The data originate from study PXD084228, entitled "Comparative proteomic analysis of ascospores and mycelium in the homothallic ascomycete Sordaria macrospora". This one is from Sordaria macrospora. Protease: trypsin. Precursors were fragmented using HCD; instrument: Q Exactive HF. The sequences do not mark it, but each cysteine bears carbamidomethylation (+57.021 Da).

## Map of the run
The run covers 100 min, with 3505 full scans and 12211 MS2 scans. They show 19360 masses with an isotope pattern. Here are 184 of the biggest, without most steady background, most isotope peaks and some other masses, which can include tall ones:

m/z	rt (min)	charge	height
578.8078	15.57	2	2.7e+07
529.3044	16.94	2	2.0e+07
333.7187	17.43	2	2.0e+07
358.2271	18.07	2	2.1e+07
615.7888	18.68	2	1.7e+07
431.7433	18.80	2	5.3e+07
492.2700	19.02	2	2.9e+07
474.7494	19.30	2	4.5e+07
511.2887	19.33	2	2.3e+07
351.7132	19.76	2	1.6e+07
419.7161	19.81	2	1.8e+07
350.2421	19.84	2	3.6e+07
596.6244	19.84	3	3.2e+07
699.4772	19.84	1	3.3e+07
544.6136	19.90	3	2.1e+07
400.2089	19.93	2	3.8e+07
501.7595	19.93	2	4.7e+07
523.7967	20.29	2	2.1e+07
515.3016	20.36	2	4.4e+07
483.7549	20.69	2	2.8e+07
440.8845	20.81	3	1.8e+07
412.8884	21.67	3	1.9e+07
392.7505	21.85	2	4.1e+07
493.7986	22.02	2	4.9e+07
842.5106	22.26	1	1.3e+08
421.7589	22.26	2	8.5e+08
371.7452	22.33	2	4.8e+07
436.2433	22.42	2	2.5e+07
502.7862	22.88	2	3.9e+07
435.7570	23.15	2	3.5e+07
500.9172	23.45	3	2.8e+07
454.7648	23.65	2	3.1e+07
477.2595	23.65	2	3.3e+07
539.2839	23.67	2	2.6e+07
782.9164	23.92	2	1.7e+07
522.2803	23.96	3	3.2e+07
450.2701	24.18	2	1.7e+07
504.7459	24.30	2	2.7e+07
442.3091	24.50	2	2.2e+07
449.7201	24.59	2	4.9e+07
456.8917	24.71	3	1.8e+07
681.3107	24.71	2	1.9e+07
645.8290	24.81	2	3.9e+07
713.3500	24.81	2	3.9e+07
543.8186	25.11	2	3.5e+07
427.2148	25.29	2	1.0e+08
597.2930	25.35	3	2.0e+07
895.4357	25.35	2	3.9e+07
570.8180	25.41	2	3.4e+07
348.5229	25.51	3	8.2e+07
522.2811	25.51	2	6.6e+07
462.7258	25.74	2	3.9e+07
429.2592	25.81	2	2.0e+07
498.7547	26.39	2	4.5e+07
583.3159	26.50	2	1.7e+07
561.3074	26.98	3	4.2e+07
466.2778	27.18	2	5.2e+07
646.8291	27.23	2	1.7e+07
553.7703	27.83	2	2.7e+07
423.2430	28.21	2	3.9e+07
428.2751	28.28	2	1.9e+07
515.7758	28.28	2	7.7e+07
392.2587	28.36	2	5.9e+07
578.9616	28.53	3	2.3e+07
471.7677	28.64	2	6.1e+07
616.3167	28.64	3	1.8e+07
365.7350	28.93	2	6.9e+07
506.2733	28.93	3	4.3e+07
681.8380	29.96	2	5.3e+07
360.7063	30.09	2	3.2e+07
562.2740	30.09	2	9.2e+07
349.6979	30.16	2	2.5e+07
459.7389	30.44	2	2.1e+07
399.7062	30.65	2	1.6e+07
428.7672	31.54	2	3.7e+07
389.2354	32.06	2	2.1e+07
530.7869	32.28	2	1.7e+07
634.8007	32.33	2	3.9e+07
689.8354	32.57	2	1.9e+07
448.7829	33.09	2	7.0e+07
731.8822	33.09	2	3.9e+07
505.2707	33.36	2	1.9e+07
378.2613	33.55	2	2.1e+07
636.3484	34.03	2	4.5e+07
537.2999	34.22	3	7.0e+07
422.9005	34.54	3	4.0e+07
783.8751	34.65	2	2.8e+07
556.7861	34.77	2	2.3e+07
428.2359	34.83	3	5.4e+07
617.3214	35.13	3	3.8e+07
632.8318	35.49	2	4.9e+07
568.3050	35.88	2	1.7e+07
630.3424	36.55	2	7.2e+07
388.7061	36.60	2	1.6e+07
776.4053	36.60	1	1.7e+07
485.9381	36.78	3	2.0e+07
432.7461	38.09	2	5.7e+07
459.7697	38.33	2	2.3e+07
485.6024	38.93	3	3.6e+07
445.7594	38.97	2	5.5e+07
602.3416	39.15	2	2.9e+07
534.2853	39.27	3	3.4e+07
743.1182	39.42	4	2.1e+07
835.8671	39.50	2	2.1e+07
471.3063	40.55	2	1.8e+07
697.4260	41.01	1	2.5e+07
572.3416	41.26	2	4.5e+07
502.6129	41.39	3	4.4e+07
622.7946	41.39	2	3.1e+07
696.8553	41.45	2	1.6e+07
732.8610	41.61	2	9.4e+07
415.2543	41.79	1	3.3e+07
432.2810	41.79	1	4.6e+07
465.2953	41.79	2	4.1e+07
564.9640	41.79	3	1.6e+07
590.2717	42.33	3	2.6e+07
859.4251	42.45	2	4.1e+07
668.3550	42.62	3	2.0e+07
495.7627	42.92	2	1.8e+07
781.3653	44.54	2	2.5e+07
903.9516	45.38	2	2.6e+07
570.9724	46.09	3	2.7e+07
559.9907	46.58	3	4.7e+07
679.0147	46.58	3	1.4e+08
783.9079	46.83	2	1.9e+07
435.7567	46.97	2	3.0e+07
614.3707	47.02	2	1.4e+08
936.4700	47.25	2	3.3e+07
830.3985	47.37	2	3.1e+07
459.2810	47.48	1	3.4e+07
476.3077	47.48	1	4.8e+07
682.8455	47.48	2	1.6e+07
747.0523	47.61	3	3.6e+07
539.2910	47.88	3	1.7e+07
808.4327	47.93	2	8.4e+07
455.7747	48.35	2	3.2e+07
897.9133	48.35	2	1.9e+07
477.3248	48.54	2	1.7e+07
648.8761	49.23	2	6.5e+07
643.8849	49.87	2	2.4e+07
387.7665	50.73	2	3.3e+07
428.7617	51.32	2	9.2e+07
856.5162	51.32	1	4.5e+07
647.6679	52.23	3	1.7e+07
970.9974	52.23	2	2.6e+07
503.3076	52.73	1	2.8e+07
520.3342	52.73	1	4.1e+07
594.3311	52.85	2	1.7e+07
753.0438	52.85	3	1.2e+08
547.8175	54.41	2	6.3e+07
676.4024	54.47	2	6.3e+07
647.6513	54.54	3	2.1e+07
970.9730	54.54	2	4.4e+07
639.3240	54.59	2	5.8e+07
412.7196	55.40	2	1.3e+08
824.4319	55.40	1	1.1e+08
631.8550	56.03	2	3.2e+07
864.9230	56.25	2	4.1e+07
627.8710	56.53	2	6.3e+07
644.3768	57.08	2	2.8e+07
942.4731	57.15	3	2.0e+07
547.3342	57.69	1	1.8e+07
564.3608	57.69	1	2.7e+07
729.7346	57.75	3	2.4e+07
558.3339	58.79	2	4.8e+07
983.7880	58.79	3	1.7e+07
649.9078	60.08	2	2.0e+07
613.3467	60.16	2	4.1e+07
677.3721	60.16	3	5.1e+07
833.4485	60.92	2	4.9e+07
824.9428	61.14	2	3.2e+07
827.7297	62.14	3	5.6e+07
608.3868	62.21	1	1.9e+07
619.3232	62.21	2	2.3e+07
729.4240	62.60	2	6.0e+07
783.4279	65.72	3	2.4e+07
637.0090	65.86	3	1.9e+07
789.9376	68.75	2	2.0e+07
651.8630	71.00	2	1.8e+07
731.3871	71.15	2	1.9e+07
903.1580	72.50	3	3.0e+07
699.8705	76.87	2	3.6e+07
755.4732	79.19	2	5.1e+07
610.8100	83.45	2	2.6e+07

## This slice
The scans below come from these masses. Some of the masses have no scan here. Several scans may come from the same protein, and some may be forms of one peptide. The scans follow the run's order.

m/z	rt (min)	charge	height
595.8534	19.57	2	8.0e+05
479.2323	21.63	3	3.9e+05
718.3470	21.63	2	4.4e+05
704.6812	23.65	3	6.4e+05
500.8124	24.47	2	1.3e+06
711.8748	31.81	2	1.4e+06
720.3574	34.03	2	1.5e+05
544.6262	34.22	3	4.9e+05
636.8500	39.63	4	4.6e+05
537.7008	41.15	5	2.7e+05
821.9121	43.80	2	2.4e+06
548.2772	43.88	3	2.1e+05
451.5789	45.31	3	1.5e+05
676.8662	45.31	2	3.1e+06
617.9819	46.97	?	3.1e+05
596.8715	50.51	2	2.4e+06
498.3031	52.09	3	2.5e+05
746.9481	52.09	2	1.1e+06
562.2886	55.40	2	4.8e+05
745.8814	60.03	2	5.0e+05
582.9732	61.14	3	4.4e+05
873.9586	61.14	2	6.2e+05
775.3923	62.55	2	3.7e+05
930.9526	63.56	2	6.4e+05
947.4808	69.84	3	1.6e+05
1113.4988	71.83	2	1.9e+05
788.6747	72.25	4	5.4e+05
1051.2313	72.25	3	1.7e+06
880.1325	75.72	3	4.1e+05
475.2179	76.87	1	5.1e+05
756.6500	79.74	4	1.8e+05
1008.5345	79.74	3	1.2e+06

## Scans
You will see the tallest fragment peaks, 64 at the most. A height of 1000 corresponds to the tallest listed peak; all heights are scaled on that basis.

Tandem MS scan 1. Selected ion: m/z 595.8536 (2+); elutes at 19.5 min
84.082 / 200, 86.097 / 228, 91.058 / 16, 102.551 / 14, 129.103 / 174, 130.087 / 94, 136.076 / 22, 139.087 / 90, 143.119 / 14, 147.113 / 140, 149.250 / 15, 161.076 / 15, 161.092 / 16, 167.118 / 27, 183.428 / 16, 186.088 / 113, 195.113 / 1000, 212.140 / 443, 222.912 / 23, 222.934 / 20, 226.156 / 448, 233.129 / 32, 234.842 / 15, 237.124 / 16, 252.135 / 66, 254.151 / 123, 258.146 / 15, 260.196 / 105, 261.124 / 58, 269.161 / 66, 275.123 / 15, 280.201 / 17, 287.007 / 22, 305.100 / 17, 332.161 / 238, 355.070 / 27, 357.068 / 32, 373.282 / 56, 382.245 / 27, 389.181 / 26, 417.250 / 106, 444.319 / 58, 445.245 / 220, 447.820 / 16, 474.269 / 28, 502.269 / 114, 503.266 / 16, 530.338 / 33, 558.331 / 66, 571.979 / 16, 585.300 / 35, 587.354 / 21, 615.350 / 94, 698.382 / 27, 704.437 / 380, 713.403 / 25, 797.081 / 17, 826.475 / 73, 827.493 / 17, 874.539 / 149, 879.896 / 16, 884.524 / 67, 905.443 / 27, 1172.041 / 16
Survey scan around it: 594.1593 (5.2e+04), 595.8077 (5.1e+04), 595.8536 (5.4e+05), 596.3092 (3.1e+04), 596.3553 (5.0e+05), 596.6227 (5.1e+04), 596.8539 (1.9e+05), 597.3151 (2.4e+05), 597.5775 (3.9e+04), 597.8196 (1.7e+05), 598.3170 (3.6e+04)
Candidates: no confident match

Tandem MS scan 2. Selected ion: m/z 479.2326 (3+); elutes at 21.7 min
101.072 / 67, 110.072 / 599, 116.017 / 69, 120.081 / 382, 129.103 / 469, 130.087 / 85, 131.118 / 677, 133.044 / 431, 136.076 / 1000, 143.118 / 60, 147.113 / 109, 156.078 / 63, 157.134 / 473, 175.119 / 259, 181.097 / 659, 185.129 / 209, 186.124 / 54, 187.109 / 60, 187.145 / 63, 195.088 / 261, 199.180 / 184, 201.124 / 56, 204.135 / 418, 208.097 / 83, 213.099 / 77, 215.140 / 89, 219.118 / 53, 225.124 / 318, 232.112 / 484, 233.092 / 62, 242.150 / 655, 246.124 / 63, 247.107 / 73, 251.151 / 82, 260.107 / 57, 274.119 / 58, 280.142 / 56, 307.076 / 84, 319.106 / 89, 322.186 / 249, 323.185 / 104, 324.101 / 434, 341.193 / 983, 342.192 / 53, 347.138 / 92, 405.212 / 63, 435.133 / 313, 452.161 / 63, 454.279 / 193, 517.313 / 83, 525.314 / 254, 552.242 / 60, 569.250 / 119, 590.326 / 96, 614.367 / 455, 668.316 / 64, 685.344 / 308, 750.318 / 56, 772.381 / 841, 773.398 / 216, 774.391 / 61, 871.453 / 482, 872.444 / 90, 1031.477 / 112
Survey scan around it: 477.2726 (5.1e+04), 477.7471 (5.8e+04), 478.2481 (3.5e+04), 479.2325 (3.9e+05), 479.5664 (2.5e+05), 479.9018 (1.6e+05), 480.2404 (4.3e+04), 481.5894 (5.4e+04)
Candidates: {"LQYCVSCAIHGK": "99%"}
From: 40S ribosomal protein S26 (SMACR_06072, A0A8S8ZMN0)
Ion assignments:
101.072: immonium Q
110.072: immonium H
129.103: y1-H2O
130.087: y1-NH3
133.044: immonium C(cam)
136.076: immonium Y
147.113: y1
157.134: int. AI-CO
185.129: int. AI
186.124: y2-H2O
187.109: y2-NH3
195.088: int. HG
204.135: y2
225.124: b2-NH3
232.112: int. CV-CO
242.150: b2
251.151: int. IH
260.107: int. CV
319.106: int. SCA
322.186: int. AIH
323.185: y3-H2O
324.101: int. YC
341.193: y3
347.138: int. CVS
405.212: b3
452.161: int. QYC
454.279: y4
525.314: y5
668.316: y6-NH3
685.344: y6
772.381: y7
871.453: y8
1031.477: y9

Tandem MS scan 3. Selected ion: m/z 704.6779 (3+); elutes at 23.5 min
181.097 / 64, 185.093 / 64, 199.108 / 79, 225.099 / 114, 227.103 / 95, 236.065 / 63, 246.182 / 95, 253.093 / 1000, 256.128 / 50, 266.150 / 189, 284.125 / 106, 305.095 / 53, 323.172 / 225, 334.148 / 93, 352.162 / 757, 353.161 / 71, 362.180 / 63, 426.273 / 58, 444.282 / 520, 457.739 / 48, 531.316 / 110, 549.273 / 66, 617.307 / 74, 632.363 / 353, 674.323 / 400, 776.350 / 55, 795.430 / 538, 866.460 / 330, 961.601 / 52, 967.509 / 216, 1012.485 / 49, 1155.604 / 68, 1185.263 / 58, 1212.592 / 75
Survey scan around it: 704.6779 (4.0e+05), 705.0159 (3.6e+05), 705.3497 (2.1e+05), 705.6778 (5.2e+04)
Candidates: {"DHVPPAGPEGSTTAYTSPTVK": "99%"}
From: GST N-terminal domain-containing protein (SMACR_00542, A0A8S9A122)
Ion assignments:
181.097: int. PT-H2O
185.093: int. SP
199.108: int. PT
225.099: a2
227.103: int. PE
246.182: y2
253.093: b2
266.150: int. PPA
284.125: int. GPE
323.172: int. PPAG
334.148: b3-H2O
352.162: b3
426.273: y4-H2O
444.282: y4
531.316: y5
617.307: b6
632.363: y6
674.323: b7
795.430: y7
866.460: y8
967.509: y9
1155.604: y11
1212.592: y12

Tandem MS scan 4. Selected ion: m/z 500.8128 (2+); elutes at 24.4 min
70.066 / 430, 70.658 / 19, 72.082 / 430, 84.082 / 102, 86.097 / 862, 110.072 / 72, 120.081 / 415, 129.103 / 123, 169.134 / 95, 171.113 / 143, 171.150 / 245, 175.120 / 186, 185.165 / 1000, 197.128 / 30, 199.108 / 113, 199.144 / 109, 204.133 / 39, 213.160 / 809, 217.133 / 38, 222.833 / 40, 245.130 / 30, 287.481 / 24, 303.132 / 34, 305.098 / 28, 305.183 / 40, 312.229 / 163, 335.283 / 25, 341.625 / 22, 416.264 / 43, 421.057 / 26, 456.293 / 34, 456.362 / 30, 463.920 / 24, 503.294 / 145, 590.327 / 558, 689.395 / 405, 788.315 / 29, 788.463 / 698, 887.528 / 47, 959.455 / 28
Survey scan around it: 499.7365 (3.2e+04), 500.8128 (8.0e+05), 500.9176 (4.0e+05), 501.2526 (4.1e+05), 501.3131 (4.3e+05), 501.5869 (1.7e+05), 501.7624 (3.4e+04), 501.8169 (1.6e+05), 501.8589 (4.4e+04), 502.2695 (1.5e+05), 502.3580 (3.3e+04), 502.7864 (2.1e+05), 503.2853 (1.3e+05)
Candidates: {"IVVVSSGAIR": "99%"}
From: Uncharacterized protein (SMACR_03255, A0A8S9A0D6)
Ion assignments:
72.082: immonium V
86.097: immonium L/I
171.150: int. VV-CO
175.120: y1
185.165: a2
199.144: int. VV
213.160: b2
303.132: int. SSGA
312.229: b3
416.264: y4
503.294: y5
590.327: y6
689.395: y7
788.463: y8
887.528: y9

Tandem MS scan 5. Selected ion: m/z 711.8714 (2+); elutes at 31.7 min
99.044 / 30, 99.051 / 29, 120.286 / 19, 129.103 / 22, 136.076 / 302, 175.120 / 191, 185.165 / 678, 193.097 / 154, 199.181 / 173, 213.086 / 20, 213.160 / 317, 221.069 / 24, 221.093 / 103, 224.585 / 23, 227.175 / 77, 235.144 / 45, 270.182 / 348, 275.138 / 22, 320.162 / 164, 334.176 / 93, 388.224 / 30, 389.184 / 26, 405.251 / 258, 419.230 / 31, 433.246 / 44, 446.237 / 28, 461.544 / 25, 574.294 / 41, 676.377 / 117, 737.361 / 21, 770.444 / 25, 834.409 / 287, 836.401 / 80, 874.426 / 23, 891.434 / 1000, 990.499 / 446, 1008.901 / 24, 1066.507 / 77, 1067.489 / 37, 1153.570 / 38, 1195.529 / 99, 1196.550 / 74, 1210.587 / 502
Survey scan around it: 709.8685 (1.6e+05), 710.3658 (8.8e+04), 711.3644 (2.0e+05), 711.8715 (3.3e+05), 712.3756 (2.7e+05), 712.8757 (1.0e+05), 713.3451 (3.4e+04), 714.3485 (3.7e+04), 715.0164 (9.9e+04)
Candidates: {"VIGYVGPYQAAER": "99%"}
From: Uncharacterized protein (SMACR_02584, A0A8S8ZY91)
Ion assignments:
136.076: immonium Y
175.120: y1
185.165: a2
193.097: int. GY-CO
213.160: b2
221.093: int. GY
270.182: b3
320.162: int. GYV
334.176: int. IGY
389.184: int. PYQ
405.251: a4
433.246: b4
446.237: y4
574.294: y5
737.361: y6
834.409: y7
891.434: y8
990.499: y9
1153.570: y10
1210.587: y11

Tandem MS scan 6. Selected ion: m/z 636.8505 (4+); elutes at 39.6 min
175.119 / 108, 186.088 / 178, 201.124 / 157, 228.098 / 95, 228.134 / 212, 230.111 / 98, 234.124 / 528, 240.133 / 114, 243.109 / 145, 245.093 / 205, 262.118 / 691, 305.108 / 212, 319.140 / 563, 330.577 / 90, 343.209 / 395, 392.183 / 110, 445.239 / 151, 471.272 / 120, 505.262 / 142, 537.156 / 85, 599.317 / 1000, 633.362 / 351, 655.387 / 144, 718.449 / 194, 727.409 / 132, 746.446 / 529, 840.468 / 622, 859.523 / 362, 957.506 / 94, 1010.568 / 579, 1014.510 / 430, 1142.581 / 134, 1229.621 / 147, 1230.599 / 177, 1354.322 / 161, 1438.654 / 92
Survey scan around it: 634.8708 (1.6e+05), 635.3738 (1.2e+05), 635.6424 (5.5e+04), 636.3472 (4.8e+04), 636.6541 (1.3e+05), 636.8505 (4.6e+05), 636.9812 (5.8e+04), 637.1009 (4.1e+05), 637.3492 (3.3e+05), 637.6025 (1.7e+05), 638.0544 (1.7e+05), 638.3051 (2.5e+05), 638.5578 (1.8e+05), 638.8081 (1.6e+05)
Candidates: {"KIDYLLLNAGITSGAGTEKPGPGGSK": "90%"}
From: Uncharacterized protein (SMACR_03255, A0A8S9A0D6)
Ion assignments:
186.088: int. GAG
243.109: int. NAG
392.183: int. IDY
445.239: y5
505.262: int. IDYL
599.317: y7
633.362: b5
718.449: a6
727.409: y8
746.446: b6
859.523: b7
957.506: y10
1014.510: y11
1142.581: y13
1229.621: y14

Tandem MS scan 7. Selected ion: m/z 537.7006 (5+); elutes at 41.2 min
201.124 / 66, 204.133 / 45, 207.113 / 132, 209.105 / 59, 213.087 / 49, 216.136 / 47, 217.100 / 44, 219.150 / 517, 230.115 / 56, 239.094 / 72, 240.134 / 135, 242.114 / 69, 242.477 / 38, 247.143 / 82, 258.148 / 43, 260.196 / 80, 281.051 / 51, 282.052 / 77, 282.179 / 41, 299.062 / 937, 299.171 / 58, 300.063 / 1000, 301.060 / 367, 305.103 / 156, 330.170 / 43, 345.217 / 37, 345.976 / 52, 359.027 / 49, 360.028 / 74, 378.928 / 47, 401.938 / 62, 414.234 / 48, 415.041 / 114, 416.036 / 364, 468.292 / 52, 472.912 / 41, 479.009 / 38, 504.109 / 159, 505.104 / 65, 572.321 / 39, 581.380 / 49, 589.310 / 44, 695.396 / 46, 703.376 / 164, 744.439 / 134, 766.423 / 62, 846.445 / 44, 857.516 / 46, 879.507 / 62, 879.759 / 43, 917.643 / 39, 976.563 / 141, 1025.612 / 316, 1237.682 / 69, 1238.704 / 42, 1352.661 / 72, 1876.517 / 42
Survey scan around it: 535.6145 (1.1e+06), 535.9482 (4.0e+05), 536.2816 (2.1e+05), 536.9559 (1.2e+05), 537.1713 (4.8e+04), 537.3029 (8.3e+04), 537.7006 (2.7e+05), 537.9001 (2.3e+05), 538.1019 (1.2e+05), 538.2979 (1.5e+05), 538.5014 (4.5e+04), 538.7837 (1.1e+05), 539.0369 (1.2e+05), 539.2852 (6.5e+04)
Candidates: {"VFSAATSLEKPTSKPDPAIYLHALK": "90%"}
From: Uncharacterized protein (SMACR_02584, A0A8S8ZY91)
Ion assignments:
219.150: a2
247.143: b2
260.196: y2
468.292: y4
581.380: y5
744.439: y6
857.516: y7
1025.612: y9
1237.682: y11

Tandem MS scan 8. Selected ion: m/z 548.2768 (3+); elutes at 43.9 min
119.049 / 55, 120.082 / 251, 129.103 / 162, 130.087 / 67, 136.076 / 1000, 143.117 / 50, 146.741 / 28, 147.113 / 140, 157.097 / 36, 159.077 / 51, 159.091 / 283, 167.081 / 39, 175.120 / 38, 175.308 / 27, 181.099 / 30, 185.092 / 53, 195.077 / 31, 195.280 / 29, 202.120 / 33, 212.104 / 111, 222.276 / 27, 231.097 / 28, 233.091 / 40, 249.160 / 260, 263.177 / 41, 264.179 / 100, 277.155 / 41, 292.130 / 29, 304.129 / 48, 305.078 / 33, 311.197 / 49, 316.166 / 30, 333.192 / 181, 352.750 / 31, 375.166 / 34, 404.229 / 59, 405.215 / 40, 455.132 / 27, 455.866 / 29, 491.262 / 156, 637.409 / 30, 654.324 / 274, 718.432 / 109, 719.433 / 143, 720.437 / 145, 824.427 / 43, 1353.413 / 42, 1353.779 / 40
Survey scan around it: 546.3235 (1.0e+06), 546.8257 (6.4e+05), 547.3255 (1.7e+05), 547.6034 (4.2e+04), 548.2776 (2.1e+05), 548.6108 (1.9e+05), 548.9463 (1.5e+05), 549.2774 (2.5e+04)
Candidates: {"LYQTEPSGIYSAWK": "99%"}
From: Proteasome component PRE6 (SMACR_02203, A0A8S8ZSW6)
Ion assignments:
129.103: y1-H2O
130.087: y1-NH3
136.076: immonium Y
147.113: y1
157.097: int. PS-CO
159.077: int. SA
159.091: immonium W
167.081: int. PS-H2O
185.092: int. PS
231.097: int. TE
249.160: a2
277.155: b2
292.130: int. YQ
316.166: y2-NH3
333.192: y2
404.229: y3
405.215: b3
491.262: y4
654.324: y5
824.427: y7

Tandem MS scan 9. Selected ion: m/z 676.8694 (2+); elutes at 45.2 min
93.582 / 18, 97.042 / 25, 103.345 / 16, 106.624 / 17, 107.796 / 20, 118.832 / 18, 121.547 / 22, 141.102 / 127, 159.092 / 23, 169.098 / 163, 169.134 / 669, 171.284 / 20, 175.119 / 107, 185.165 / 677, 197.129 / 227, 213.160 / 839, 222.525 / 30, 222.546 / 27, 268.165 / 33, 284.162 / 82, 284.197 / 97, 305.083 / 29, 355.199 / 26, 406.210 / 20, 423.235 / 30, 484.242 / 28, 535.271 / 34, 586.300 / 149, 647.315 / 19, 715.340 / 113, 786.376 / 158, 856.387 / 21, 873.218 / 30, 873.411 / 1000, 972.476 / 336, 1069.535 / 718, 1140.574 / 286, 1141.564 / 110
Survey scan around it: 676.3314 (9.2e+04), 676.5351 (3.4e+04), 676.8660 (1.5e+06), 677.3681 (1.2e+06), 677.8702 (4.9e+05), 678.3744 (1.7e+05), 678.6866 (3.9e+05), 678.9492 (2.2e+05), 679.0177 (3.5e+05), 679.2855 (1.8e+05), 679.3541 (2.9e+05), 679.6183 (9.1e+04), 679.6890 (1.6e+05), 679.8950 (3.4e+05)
Candidates: {"VLAPVSAEYFTR": "99%"}
From: GST N-terminal domain-containing protein (SMACR_00542, A0A8S9A122)
Ion assignments:
141.102: int. AP-CO
169.098: int. AP
169.134: int. PV-CO
175.119: y1
185.165: a2
197.129: int. PV
213.160: b2
268.165: int. APV
284.162: int. PVS
284.197: b3
355.199: int. APVS
406.210: y3-NH3
423.235: y3
484.242: int. PVSAE
535.271: y9²⁺
586.300: y4
715.340: y5
786.376: y6
856.387: y7-NH3
873.411: y7
972.476: y8
1069.535: y9
1140.574: y10

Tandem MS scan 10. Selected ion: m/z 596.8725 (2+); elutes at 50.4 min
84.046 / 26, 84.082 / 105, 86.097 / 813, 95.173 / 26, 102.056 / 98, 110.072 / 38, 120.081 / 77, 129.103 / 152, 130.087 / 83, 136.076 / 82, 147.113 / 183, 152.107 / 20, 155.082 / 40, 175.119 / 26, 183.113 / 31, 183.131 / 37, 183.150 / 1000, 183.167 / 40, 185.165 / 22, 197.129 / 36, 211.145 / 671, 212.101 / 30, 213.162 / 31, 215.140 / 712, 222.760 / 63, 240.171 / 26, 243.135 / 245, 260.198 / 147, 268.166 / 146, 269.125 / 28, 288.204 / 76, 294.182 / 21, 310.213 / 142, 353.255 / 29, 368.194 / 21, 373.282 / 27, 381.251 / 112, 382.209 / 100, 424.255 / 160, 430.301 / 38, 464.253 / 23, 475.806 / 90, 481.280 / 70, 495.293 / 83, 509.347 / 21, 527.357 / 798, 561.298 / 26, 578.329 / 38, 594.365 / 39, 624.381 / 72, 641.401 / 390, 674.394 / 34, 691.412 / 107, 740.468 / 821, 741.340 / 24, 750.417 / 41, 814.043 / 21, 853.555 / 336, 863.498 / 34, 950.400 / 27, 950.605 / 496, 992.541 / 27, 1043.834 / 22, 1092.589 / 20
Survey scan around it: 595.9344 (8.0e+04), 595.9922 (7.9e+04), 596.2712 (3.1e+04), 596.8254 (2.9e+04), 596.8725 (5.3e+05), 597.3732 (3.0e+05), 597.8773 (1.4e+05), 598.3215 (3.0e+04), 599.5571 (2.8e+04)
Candidates: {"LEPLVNPGLLK": "99%"}
From: GST N-terminal domain-containing protein (SMACR_00542, A0A8S9A122)
Ion assignments:
84.046: immonium E-H2O
84.082: immonium K-NH3
86.097: immonium L/I
102.056: immonium E
129.103: y1-H2O
130.087: y1-NH3
147.113: y1
155.082: int. PG
183.150: int. PL-CO
185.165: int. LV-CO
211.145: int. PL
212.101: int. NP
213.162: int. LV
215.140: a2
243.135: b2
260.198: y2
268.166: int. PGL
269.125: int. NPG
310.213: int. PLV
368.194: int. VNPG
373.282: y3
381.251: int. PGLL
382.209: int. NPGL
424.255: int. PLVN
430.301: y4
475.806: y9²⁺
527.357: y5
578.329: int. PLVNPG
641.401: y6
740.468: y7
853.555: y8
950.605: y9

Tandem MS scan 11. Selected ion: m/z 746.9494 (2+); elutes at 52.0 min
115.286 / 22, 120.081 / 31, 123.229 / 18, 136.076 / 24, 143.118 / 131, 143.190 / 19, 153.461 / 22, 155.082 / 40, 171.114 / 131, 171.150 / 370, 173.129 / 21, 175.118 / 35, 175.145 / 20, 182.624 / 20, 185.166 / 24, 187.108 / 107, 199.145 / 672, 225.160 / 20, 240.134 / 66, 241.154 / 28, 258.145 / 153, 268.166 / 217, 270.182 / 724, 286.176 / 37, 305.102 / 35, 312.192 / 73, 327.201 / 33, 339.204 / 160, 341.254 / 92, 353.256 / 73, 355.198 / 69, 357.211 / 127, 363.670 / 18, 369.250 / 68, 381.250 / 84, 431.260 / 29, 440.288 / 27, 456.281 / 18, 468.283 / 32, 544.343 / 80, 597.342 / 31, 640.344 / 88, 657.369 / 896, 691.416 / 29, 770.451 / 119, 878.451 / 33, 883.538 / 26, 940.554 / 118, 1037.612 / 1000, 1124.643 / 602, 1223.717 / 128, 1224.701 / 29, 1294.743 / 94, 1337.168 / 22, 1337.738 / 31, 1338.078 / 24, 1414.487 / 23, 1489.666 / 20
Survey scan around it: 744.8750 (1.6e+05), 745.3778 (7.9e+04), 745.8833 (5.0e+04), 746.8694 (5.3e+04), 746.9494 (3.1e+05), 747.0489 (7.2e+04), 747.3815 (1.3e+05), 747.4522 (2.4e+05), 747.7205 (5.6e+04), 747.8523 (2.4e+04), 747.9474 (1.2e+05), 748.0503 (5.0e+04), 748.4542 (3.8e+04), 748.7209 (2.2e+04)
Candidates: {"VVAVSPGLIPGTGIGR": "99%"}
From: Uncharacterized protein (SMACR_03255, A0A8S9A0D6)
Ion assignments:
143.118: int. VA-CO
155.082: int. PG
171.114: int. VA
171.150: a2
175.118: y1
187.108: int. VS
199.145: b2
240.134: int. AVS-H2O
258.145: int. AVS
268.166: int. PGL
270.182: b3
341.254: a4
355.198: int. AVSP
357.211: int. VAVS
369.250: b4
381.250: int. PGLI
456.281: b5
640.344: y7-NH3
657.369: y7
770.451: y8
883.538: y9
940.554: y10
1037.612: y11
1124.643: y12
1223.717: y13
1294.743: y14

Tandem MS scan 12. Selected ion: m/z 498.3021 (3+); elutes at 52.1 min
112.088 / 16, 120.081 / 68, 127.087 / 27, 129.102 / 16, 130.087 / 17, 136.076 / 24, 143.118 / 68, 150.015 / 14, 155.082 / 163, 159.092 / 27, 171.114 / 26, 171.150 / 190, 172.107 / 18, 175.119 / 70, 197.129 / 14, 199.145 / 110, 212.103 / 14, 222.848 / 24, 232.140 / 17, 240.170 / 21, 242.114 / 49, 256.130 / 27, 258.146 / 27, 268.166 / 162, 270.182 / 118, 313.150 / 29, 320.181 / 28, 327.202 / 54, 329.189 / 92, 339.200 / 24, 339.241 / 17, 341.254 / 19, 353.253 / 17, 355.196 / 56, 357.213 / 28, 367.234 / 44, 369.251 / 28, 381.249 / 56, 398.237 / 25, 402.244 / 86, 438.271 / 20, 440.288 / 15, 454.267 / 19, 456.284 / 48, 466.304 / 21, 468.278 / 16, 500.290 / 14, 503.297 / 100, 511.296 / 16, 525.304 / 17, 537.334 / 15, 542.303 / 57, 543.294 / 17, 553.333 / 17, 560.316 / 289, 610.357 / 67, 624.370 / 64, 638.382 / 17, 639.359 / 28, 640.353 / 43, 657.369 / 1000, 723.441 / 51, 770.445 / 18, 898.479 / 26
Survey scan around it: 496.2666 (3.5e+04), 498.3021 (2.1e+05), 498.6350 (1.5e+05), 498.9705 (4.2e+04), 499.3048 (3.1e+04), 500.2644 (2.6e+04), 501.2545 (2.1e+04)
Same neutral mass as scan 11, in a different charge state and at about the same time. The peaks in common include scan 11's b2, b3, b4, b5, y1, y7 and y8.
Candidates: {"VVAVSPGLIPGTGIGR": "99%"}
From: Uncharacterized protein (SMACR_03255, A0A8S9A0D6)
Ion assignments:
112.088: immonium R-NH3
127.087: int. PG-CO
143.118: int. VA-CO
155.082: int. PG
171.114: int. VA
171.150: a2
175.119: y1
199.145: b2
232.140: y2
242.114: int. SPG
256.130: int. PGT
258.146: int. AVS
268.166: int. PGL
270.182: b3
313.150: int. PGTG
320.181: y7-H2O²⁺
329.189: y7²⁺
341.254: a4
355.196: int. AVSP
357.213: int. VAVS
369.251: b4
381.249: int. PGLI
402.244: y4
438.271: b5-H2O
456.284: b5
503.297: y5
542.303: y6-H2O
543.294: y6-NH3
553.333: b6
560.316: y6
610.357: b7
639.359: y7-H2O
657.369: y7
723.441: b8
770.445: y8

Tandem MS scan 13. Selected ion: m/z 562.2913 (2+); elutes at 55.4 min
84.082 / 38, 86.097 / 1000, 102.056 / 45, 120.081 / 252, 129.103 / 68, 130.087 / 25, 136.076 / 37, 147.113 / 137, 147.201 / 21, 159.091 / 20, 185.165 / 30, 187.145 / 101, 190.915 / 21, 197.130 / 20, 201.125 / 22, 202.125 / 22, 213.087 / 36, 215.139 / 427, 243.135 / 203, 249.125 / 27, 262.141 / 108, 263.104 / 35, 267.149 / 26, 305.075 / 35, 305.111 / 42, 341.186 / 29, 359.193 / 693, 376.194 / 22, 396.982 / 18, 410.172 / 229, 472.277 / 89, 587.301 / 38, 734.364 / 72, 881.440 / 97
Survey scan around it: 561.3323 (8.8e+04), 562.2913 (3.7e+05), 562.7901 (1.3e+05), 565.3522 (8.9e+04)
Candidates: {"IEFFDIPDK": "99%"}
From: GST N-terminal domain-containing protein (SMACR_00542, A0A8S9A122)
Ion assignments:
84.082: immonium K-NH3
86.097: immonium L/I
102.056: immonium E
120.081: immonium F
129.103: y1-H2O
130.087: y1-NH3
147.113: y1
213.087: int. PD
215.139: a2
243.135: b2
262.141: y2
263.104: int. FD
341.186: y3-H2O
359.193: y3
410.172: int. FFD
472.277: y4
587.301: y5
734.364: y6
881.440: y7

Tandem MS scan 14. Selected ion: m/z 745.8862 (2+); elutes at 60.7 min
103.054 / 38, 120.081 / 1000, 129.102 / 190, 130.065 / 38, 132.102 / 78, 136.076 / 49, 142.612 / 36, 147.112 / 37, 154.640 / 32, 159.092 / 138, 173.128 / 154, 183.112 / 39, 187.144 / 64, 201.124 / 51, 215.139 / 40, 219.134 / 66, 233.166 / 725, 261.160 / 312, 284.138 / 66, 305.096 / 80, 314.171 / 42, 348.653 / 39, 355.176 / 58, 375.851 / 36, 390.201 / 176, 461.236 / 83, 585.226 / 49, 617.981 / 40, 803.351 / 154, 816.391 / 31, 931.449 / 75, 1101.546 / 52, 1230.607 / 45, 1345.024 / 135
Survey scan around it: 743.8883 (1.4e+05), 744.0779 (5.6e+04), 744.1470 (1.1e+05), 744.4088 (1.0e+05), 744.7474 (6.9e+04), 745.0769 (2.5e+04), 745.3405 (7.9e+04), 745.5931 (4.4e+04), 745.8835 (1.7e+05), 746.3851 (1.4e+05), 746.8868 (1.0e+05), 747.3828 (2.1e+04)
Candidates: {"FLEAVKPWADDSI": "90%"}
From: GST N-terminal domain-containing protein (SMACR_00542, A0A8S9A122)
Ion assignments:
120.081: immonium F
132.102: y1
159.092: immonium W
201.124: y2-H2O
219.134: y2
233.166: a2
261.160: b2
284.138: int. PW
314.171: int. LEA
355.176: int. PWA
390.201: b3
461.236: b4
585.226: int. PWADD
803.351: y7
931.449: y8
1101.546: y10
1230.607: y11

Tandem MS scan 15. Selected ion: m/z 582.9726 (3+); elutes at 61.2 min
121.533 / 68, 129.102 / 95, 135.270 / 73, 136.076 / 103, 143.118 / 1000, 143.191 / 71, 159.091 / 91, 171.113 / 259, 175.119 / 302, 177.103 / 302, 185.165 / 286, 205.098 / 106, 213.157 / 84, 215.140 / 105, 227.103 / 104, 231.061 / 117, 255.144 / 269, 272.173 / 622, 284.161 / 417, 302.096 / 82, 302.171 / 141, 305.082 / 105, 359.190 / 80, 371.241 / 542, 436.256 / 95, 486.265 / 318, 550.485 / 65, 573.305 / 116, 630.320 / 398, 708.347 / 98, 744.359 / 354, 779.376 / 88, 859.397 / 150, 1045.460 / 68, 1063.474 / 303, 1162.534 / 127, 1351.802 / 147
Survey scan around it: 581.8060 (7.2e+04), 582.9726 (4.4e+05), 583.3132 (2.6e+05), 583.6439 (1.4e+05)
Candidates: {"GISTLIVGFDNGSDVPR": "99%"}
From: Proteasome component PRE6 (SMACR_02203, A0A8S8ZSW6)
Ion assignments:
143.118: a2
171.113: b2
175.119: y1
177.103: int. GF-CO
185.165: int. IV-CO
205.098: int. GF
213.157: int. IV
215.140: int. TL
255.144: y2-NH3
272.173: y2
284.161: int. IST-H2O
302.171: int. IST
359.190: b4
371.241: y3
486.265: y4
573.305: y5
630.320: y6
744.359: y7
859.397: y8
1045.460: y10-H2O
1063.474: y10
1162.534: y11

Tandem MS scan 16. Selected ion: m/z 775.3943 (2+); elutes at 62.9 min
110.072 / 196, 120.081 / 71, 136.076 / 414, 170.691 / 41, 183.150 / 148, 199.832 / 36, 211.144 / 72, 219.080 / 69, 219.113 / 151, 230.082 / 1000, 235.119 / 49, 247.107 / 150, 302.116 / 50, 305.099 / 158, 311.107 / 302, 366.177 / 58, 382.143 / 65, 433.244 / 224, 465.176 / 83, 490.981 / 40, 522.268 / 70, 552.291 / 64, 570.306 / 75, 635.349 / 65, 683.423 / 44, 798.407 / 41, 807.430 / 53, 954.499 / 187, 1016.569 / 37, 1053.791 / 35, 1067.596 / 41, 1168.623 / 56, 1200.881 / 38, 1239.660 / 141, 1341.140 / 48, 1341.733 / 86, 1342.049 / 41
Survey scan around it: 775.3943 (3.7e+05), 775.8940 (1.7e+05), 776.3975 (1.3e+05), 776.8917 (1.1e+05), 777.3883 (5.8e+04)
Candidates: {"YM[+15.9949]ATLGVEVHPLGF": "99%"}
From: GTP-binding nuclear protein (SMACR_04844, A0A8S8ZV73)
Ion assignments:
110.072: immonium H
120.081: immonium F
136.076: immonium Y
183.150: int. PL-CO
211.144: int. PL
219.080: int. M[+15.9949]A
235.119: int. HP
247.107: b2-CH4SO
311.107: b2
366.177: int. EVH
382.143: b3
433.244: y4
465.176: b4-H2O
570.306: y5
798.407: y7
954.499: y9
1067.596: y10
1168.623: y11
1239.660: y12

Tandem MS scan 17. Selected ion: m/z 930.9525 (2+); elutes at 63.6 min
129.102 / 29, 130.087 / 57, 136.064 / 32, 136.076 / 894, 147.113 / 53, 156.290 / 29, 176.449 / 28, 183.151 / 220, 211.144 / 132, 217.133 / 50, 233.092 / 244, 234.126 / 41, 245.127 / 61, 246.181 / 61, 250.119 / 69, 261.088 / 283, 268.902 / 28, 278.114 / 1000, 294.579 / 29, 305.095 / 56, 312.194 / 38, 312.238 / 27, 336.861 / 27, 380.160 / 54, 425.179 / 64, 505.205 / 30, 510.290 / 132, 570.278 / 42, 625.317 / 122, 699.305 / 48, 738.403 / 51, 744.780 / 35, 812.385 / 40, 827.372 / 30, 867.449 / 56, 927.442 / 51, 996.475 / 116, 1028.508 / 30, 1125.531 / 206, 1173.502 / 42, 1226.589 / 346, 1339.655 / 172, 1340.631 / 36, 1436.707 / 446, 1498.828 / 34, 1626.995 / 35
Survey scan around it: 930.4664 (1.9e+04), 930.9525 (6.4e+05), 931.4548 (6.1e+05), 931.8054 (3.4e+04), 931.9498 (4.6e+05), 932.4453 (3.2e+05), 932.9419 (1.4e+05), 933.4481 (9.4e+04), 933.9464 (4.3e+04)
Candidates: {"YNFPLTEEELDTYVK": "99%"}
From: Uncharacterized protein (SMACR_02584, A0A8S8ZY91)
Ion assignments:
129.102: y1-H2O
130.087: y1-NH3
136.076: immonium Y
147.113: y1
183.151: int. PL-CO
211.144: int. PL
217.133: int. FP-CO
245.127: int. FP
246.181: y2
250.119: a2
261.088: b2-NH3
278.114: b2
312.194: int. PLT
425.179: b3
505.205: b4-NH3
510.290: y4
570.278: int. PLTEE
625.317: y5
738.403: y6
867.449: y7
996.475: y8
1125.531: y9
1226.589: y10
1339.655: y11
1436.707: y12

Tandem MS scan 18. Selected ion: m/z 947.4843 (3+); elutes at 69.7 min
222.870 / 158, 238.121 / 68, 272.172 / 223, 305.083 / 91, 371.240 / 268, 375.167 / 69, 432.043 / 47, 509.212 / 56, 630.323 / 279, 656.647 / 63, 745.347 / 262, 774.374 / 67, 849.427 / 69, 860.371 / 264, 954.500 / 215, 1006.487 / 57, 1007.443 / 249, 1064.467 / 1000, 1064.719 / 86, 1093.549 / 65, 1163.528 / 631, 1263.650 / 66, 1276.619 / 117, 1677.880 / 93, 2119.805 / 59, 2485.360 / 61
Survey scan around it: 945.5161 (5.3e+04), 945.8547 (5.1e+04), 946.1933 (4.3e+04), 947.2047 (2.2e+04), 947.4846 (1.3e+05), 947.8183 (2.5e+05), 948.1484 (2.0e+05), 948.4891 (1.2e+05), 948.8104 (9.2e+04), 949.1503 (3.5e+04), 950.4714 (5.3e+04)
Against scan 15, this peptide measures about 1093.54 Da heavier. Recurring here: scan 15's y2, y3 and y6.
Candidates: {"YTQSGGVRPFGISTLIVGFDN[+0.9840]GSDVPR": "90%"}
From: Proteasome component PRE6 (SMACR_02203, A0A8S8ZSW6)
Ion assignments:
272.172: y2
371.240: y3
375.167: b3-H2O
630.323: y6
745.347: y7
849.427: b8
860.371: y8
1007.443: y9
1064.467: y10
1093.549: b10
1163.528: y11
1263.650: b12
1276.619: y12
1677.880: b16

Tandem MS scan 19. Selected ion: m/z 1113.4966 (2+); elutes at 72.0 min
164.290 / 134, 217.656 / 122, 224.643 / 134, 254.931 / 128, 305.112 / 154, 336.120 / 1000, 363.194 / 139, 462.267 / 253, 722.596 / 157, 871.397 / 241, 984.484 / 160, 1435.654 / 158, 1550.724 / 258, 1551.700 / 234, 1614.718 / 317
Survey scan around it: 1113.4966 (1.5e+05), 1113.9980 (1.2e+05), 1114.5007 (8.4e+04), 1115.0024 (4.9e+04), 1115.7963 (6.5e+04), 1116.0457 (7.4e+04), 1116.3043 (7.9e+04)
Candidates: {"DGYYIN[+0.9840]GQCGIIM[+15.9949]FDVTSR": "85%"}
From: GTP-binding nuclear protein (SMACR_04844, A0A8S8ZV73)
Ion assignments:
336.120: b3
363.194: y3
462.267: y4
871.397: y7
984.484: y8
1550.724: y14-CH4SO
1614.718: y14

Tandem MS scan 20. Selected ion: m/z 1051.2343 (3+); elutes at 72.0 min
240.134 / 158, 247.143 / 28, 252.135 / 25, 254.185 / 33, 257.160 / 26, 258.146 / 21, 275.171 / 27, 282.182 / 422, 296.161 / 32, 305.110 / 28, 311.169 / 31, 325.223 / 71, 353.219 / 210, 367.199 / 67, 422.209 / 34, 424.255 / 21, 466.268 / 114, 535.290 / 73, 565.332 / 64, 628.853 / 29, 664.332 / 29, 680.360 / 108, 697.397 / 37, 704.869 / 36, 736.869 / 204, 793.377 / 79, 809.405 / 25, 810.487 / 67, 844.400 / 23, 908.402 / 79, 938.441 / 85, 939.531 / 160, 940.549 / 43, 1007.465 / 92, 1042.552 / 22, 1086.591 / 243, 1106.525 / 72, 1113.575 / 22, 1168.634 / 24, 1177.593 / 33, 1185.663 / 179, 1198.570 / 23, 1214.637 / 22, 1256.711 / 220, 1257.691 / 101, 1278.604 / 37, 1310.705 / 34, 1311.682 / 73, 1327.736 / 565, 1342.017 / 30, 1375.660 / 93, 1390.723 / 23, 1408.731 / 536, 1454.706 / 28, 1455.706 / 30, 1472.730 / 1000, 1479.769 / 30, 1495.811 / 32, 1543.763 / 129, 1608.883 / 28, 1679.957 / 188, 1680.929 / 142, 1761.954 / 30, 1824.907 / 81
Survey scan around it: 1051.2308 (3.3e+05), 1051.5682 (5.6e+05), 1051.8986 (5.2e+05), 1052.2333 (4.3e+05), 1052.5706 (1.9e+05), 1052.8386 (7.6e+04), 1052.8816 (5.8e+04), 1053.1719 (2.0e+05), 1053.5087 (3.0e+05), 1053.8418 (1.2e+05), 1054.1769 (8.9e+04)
Candidates: {"KLVGNNALEFVAAPALAPPTAVVDEELM[+15.9949]QK": "99%"}
From: GTP-binding nuclear protein (SMACR_04844, A0A8S8ZV73)
Ion assignments:
240.134: int. AAP
247.143: int. FV
257.160: y2-H2O
258.146: y2-NH3
275.171: y2
282.182: int. PAL
296.161: int. PPT
311.169: int. AAPA
353.219: int. APAL
367.199: int. APPT
422.209: y3
466.268: int. PPTAV
535.290: y4
565.332: int. PPTAVV
628.853: b12²⁺
664.332: y5
680.360: b7-NH3
697.397: b7
704.869: y13-CH4SO²⁺
736.869: y13²⁺
793.377: y6
810.487: b8
844.400: y7-CH4SO
908.402: y7
939.531: b9
1007.465: y8
1086.591: b10
1106.525: y9
1113.575: y10-CH4SO
1168.634: b11-NH3
1177.593: y10
1185.663: b11
1256.711: b12
1278.604: y11
1310.705: b13-NH3
1311.682: y25-H2O²⁺
1327.736: b13
1375.660: y12
1408.731: y13-CH4SO
1454.706: y13-H2O
1455.706: y13-NH3
1472.730: y13
1479.769: y14-CH4SO
1495.811: b15
1543.763: y14
1608.883: b16
1679.957: b17
1824.907: y17

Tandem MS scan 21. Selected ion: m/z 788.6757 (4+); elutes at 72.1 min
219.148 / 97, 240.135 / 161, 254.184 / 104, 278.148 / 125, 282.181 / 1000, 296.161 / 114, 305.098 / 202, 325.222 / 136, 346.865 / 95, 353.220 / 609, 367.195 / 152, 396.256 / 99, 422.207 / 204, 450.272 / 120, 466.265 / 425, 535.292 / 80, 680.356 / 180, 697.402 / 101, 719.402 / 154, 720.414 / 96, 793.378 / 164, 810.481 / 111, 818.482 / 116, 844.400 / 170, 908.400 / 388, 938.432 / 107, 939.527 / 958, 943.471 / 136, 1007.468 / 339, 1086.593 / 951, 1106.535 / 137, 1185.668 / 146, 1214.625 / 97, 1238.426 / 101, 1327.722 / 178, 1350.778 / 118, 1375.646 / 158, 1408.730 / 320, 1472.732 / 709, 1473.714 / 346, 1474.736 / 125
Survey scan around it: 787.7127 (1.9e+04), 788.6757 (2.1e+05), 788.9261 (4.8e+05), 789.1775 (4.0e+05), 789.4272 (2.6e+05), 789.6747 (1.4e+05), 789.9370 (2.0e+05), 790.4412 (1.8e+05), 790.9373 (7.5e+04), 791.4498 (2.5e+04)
The same neutral mass as scan 20, in a different charge state and at about the same time. Recurring here: that scan's b13, y3, y4, y6, y7, y8, y9 and y13.
Candidates: {"KLVGNNALEFVAAPALAPPTAVVDEELM[+15.9949]QK": "90%"}
From: GTP-binding nuclear protein (SMACR_04844, A0A8S8ZV73)
Ion assignments:
240.135: int. AAP
278.148: int. PPT-H2O
282.181: int. PAL
296.161: int. PPT
353.220: int. APAL
367.195: int. APPT
422.207: y3
450.272: int. PALAP
466.265: int. PPTAV
535.292: y4
697.402: b7
793.378: y6
810.481: b8
844.400: y7-CH4SO
908.400: y7
939.527: b9
943.471: y8-CH4SO
1007.468: y8
1086.593: b10
1106.535: y9
1185.668: b11
1214.625: y11-CH4SO
1327.722: b13
1408.730: y13-CH4SO
1472.732: y13

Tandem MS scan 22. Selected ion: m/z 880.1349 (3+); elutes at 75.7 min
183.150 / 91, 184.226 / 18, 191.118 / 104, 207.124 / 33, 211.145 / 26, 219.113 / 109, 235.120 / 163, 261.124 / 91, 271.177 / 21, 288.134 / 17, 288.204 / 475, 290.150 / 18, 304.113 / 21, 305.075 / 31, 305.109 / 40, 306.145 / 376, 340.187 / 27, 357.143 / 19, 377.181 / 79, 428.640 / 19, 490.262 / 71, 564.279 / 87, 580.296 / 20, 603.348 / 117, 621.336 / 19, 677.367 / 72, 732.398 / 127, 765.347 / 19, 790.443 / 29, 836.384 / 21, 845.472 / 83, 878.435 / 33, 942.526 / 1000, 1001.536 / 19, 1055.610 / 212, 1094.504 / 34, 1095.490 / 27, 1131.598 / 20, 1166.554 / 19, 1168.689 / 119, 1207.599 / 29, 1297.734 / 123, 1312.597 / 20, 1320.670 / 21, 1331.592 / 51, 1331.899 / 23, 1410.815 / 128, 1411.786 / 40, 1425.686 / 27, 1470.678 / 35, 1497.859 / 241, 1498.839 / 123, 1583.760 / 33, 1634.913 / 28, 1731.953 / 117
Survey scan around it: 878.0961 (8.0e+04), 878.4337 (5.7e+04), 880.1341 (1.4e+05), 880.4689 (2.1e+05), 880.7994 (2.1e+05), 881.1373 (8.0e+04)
Candidates: {"SAFASESLNPHSLEILPLELSDLR": "99%"}
From: Uncharacterized protein (SMACR_03255, A0A8S9A0D6)
Ion assignments:
183.150: int. LP-CO
191.118: int. AF-CO
207.124: int. PH-CO
211.145: int. LP
219.113: int. AF
235.120: int. PH
271.177: y2-NH3
288.134: b3-H2O
288.204: y2
290.150: int. AFA
304.113: int. SES
306.145: b3
340.187: int. PLE
377.181: b4
490.262: y4
564.279: int. PHSLE
603.348: y5
732.398: y6
845.472: y7
942.526: y8
1055.610: y9
1131.598: y20²⁺
1168.689: y10
1297.734: y11
1410.815: y12
1470.678: b14
1497.859: y13
1583.760: b15
1634.913: y14
1731.953: y15

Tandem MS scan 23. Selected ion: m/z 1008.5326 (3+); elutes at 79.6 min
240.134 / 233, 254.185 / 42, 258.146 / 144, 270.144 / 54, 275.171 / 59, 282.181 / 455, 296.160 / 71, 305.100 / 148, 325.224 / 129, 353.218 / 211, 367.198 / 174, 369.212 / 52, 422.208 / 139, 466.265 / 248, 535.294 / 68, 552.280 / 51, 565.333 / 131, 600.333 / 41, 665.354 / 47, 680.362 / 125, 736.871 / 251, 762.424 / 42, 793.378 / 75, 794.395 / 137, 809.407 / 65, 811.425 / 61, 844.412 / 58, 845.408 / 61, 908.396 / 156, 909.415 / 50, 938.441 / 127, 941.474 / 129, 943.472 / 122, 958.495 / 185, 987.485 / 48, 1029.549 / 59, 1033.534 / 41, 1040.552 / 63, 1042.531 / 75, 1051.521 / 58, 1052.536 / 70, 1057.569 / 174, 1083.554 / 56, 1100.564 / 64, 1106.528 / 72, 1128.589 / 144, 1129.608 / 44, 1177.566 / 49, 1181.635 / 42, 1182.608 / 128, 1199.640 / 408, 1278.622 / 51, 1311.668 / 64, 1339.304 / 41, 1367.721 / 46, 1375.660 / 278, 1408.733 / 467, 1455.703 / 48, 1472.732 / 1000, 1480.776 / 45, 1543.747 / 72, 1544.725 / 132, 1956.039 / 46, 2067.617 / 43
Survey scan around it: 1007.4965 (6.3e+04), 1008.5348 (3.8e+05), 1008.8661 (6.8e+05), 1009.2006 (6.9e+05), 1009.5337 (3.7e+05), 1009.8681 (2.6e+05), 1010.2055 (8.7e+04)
Compared with scan 21, the neutral mass is about 128.10 Da lighter. The peaks in common include scan 21's y3, y4, y6, y7, y9 and y13. Moved by the same mass: that scan's b9 to 811.425 (b8 here), b10 to 958.495 (b9 here), b11 to 1057.569 (b10 here), b13 to 1199.640 (b12 here).
Candidates: {"LVGNNALEFVAAPALAPPTAVVDEELM[+15.9949]QK": "99%"}
From: GTP-binding nuclear protein (SMACR_04844, A0A8S8ZV73)
Ion assignments:
240.134: int. AAP
258.146: y2-NH3
270.144: int. PTA
275.171: y2
282.181: int. PAL
296.160: int. PPT
353.218: int. APAL
367.198: b4-NH3
369.212: int. PTAV
422.208: y3
466.265: int. PPTAV
535.294: y4
552.280: b6-NH3
565.333: int. PPTAVV
600.333: y5-CH4SO
665.354: b7-NH3
736.871: y13²⁺
793.378: y6
794.395: b8-NH3
811.425: b8
908.396: y7
941.474: b9-NH3
943.472: y8-CH4SO
958.495: b9
1033.534: y20²⁺
1040.552: b10-NH3
1042.531: y9-CH4SO
1057.569: b10
1106.528: y9
1128.589: b11
1177.566: y10
1181.635: b12-H2O
1182.608: b12-NH3
1199.640: b12
1278.622: y11
1311.668: y25-H2O²⁺
1367.721: b14
1375.660: y12
1408.733: y13-CH4SO
1455.703: y13-NH3
1472.732: y13
1543.747: y14

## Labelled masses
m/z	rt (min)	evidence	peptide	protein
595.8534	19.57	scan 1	unknown	-
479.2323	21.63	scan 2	LQYCVSCAIHGK	40S ribosomal protein S26 (A0A8S8ZMN0)
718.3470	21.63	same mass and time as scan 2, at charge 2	LQYCVSCAIHGK	40S ribosomal protein S26 (A0A8S8ZMN0)
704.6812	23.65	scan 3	DHVPPAGPEGSTTAYTSPTVK	GST N-terminal domain-containing protein (A0A8S9A122)
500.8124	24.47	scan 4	IVVVSSGAIR	Uncharacterized protein (A0A8S9A0D6)
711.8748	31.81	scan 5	VIGYVGPYQAAER	Uncharacterized protein (A0A8S8ZY91)
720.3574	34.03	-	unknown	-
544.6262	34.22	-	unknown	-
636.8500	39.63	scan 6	KIDYLLLNAGITSGAGTEKPGPGGSK	Uncharacterized protein (A0A8S9A0D6)
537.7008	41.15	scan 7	VFSAATSLEKPTSKPDPAIYLHALK	Uncharacterized protein (A0A8S8ZY91)
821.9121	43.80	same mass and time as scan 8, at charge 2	LYQTEPSGIYSAWK	Proteasome component PRE6 (A0A8S8ZSW6)
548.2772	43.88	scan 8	LYQTEPSGIYSAWK	Proteasome component PRE6 (A0A8S8ZSW6)
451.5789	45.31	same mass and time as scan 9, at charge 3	VLAPVSAEYFTR	GST N-terminal domain-containing protein (A0A8S9A122)
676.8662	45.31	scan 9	VLAPVSAEYFTR	GST N-terminal domain-containing protein (A0A8S9A122)
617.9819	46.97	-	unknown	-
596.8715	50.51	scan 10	LEPLVNPGLLK	GST N-terminal domain-containing protein (A0A8S9A122)
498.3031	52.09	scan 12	VVAVSPGLIPGTGIGR	Uncharacterized protein (A0A8S9A0D6)
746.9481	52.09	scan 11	VVAVSPGLIPGTGIGR	Uncharacterized protein (A0A8S9A0D6)
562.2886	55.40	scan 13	IEFFDIPDK	GST N-terminal domain-containing protein (A0A8S9A122)
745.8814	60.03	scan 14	FLEAVKPWADDSI	GST N-terminal domain-containing protein (A0A8S9A122)
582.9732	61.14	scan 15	GISTLIVGFDNGSDVPR	Proteasome component PRE6 (A0A8S8ZSW6)
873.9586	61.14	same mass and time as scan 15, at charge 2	GISTLIVGFDNGSDVPR	Proteasome component PRE6 (A0A8S8ZSW6)
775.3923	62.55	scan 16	YM[+15.9949]ATLGVEVHPLGF	GTP-binding nuclear protein (A0A8S8ZV73)
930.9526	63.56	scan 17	YNFPLTEEELDTYVK	Uncharacterized protein (A0A8S8ZY91)
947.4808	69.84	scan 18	YTQSGGVRPFGISTLIVGFDN[+0.9840]GSDVPR	Proteasome component PRE6 (A0A8S8ZSW6)
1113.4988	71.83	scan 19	DGYYIN[+0.9840]GQCGIIM[+15.9949]FDVTSR	GTP-binding nuclear protein (A0A8S8ZV73)
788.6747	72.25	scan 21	KLVGNNALEFVAAPALAPPTAVVDEELM[+15.9949]QK	GTP-binding nuclear protein (A0A8S8ZV73)
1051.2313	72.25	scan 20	KLVGNNALEFVAAPALAPPTAVVDEELM[+15.9949]QK	GTP-binding nuclear protein (A0A8S8ZV73)
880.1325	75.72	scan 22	SAFASESLNPHSLEILPLELSDLR	Uncharacterized protein (A0A8S9A0D6)
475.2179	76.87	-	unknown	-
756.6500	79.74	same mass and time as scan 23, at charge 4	LVGNNALEFVAAPALAPPTAVVDEELM[+15.9949]QK	GTP-binding nuclear protein (A0A8S8ZV73)
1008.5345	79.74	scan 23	LVGNNALEFVAAPALAPPTAVVDEELM[+15.9949]QK	GTP-binding nuclear protein (A0A8S8ZV73)

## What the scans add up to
- Scans 3, 9, 10, 13 and 14: 5 peptides of GST N-terminal domain-containing protein (SMACR_00542, A0A8S9A122). These scans cover residues 8-16, 56-76, 115-125, 139-150 and 244-256 of its 256 residues.
- Scans 4, 6, 11, 12 and 22: 4 peptides of Uncharacterized protein (SMACR_03255, A0A8S9A0D6). These scans cover residues 51-74, 91-116, 161-170 and 219-234 of its 315 residues.
- Scans 5, 7 and 17: 3 peptides of Uncharacterized protein (SMACR_02584, A0A8S8ZY91). These scans cover residues 70-84, 147-171 and 200-212 of its 246 residues.
- Scans 8, 15 and 18: 3 peptides of Proteasome component PRE6 (SMACR_02203, A0A8S8ZSW6). These scans cover residues 69-109 of its 217 residues.
- Scans 16, 19, 20, 21 and 23: 4 peptides of GTP-binding nuclear protein (SMACR_04844, A0A8S8ZV73). These scans cover residues 34-47, 72-90 and 162-191 of its 213 residues.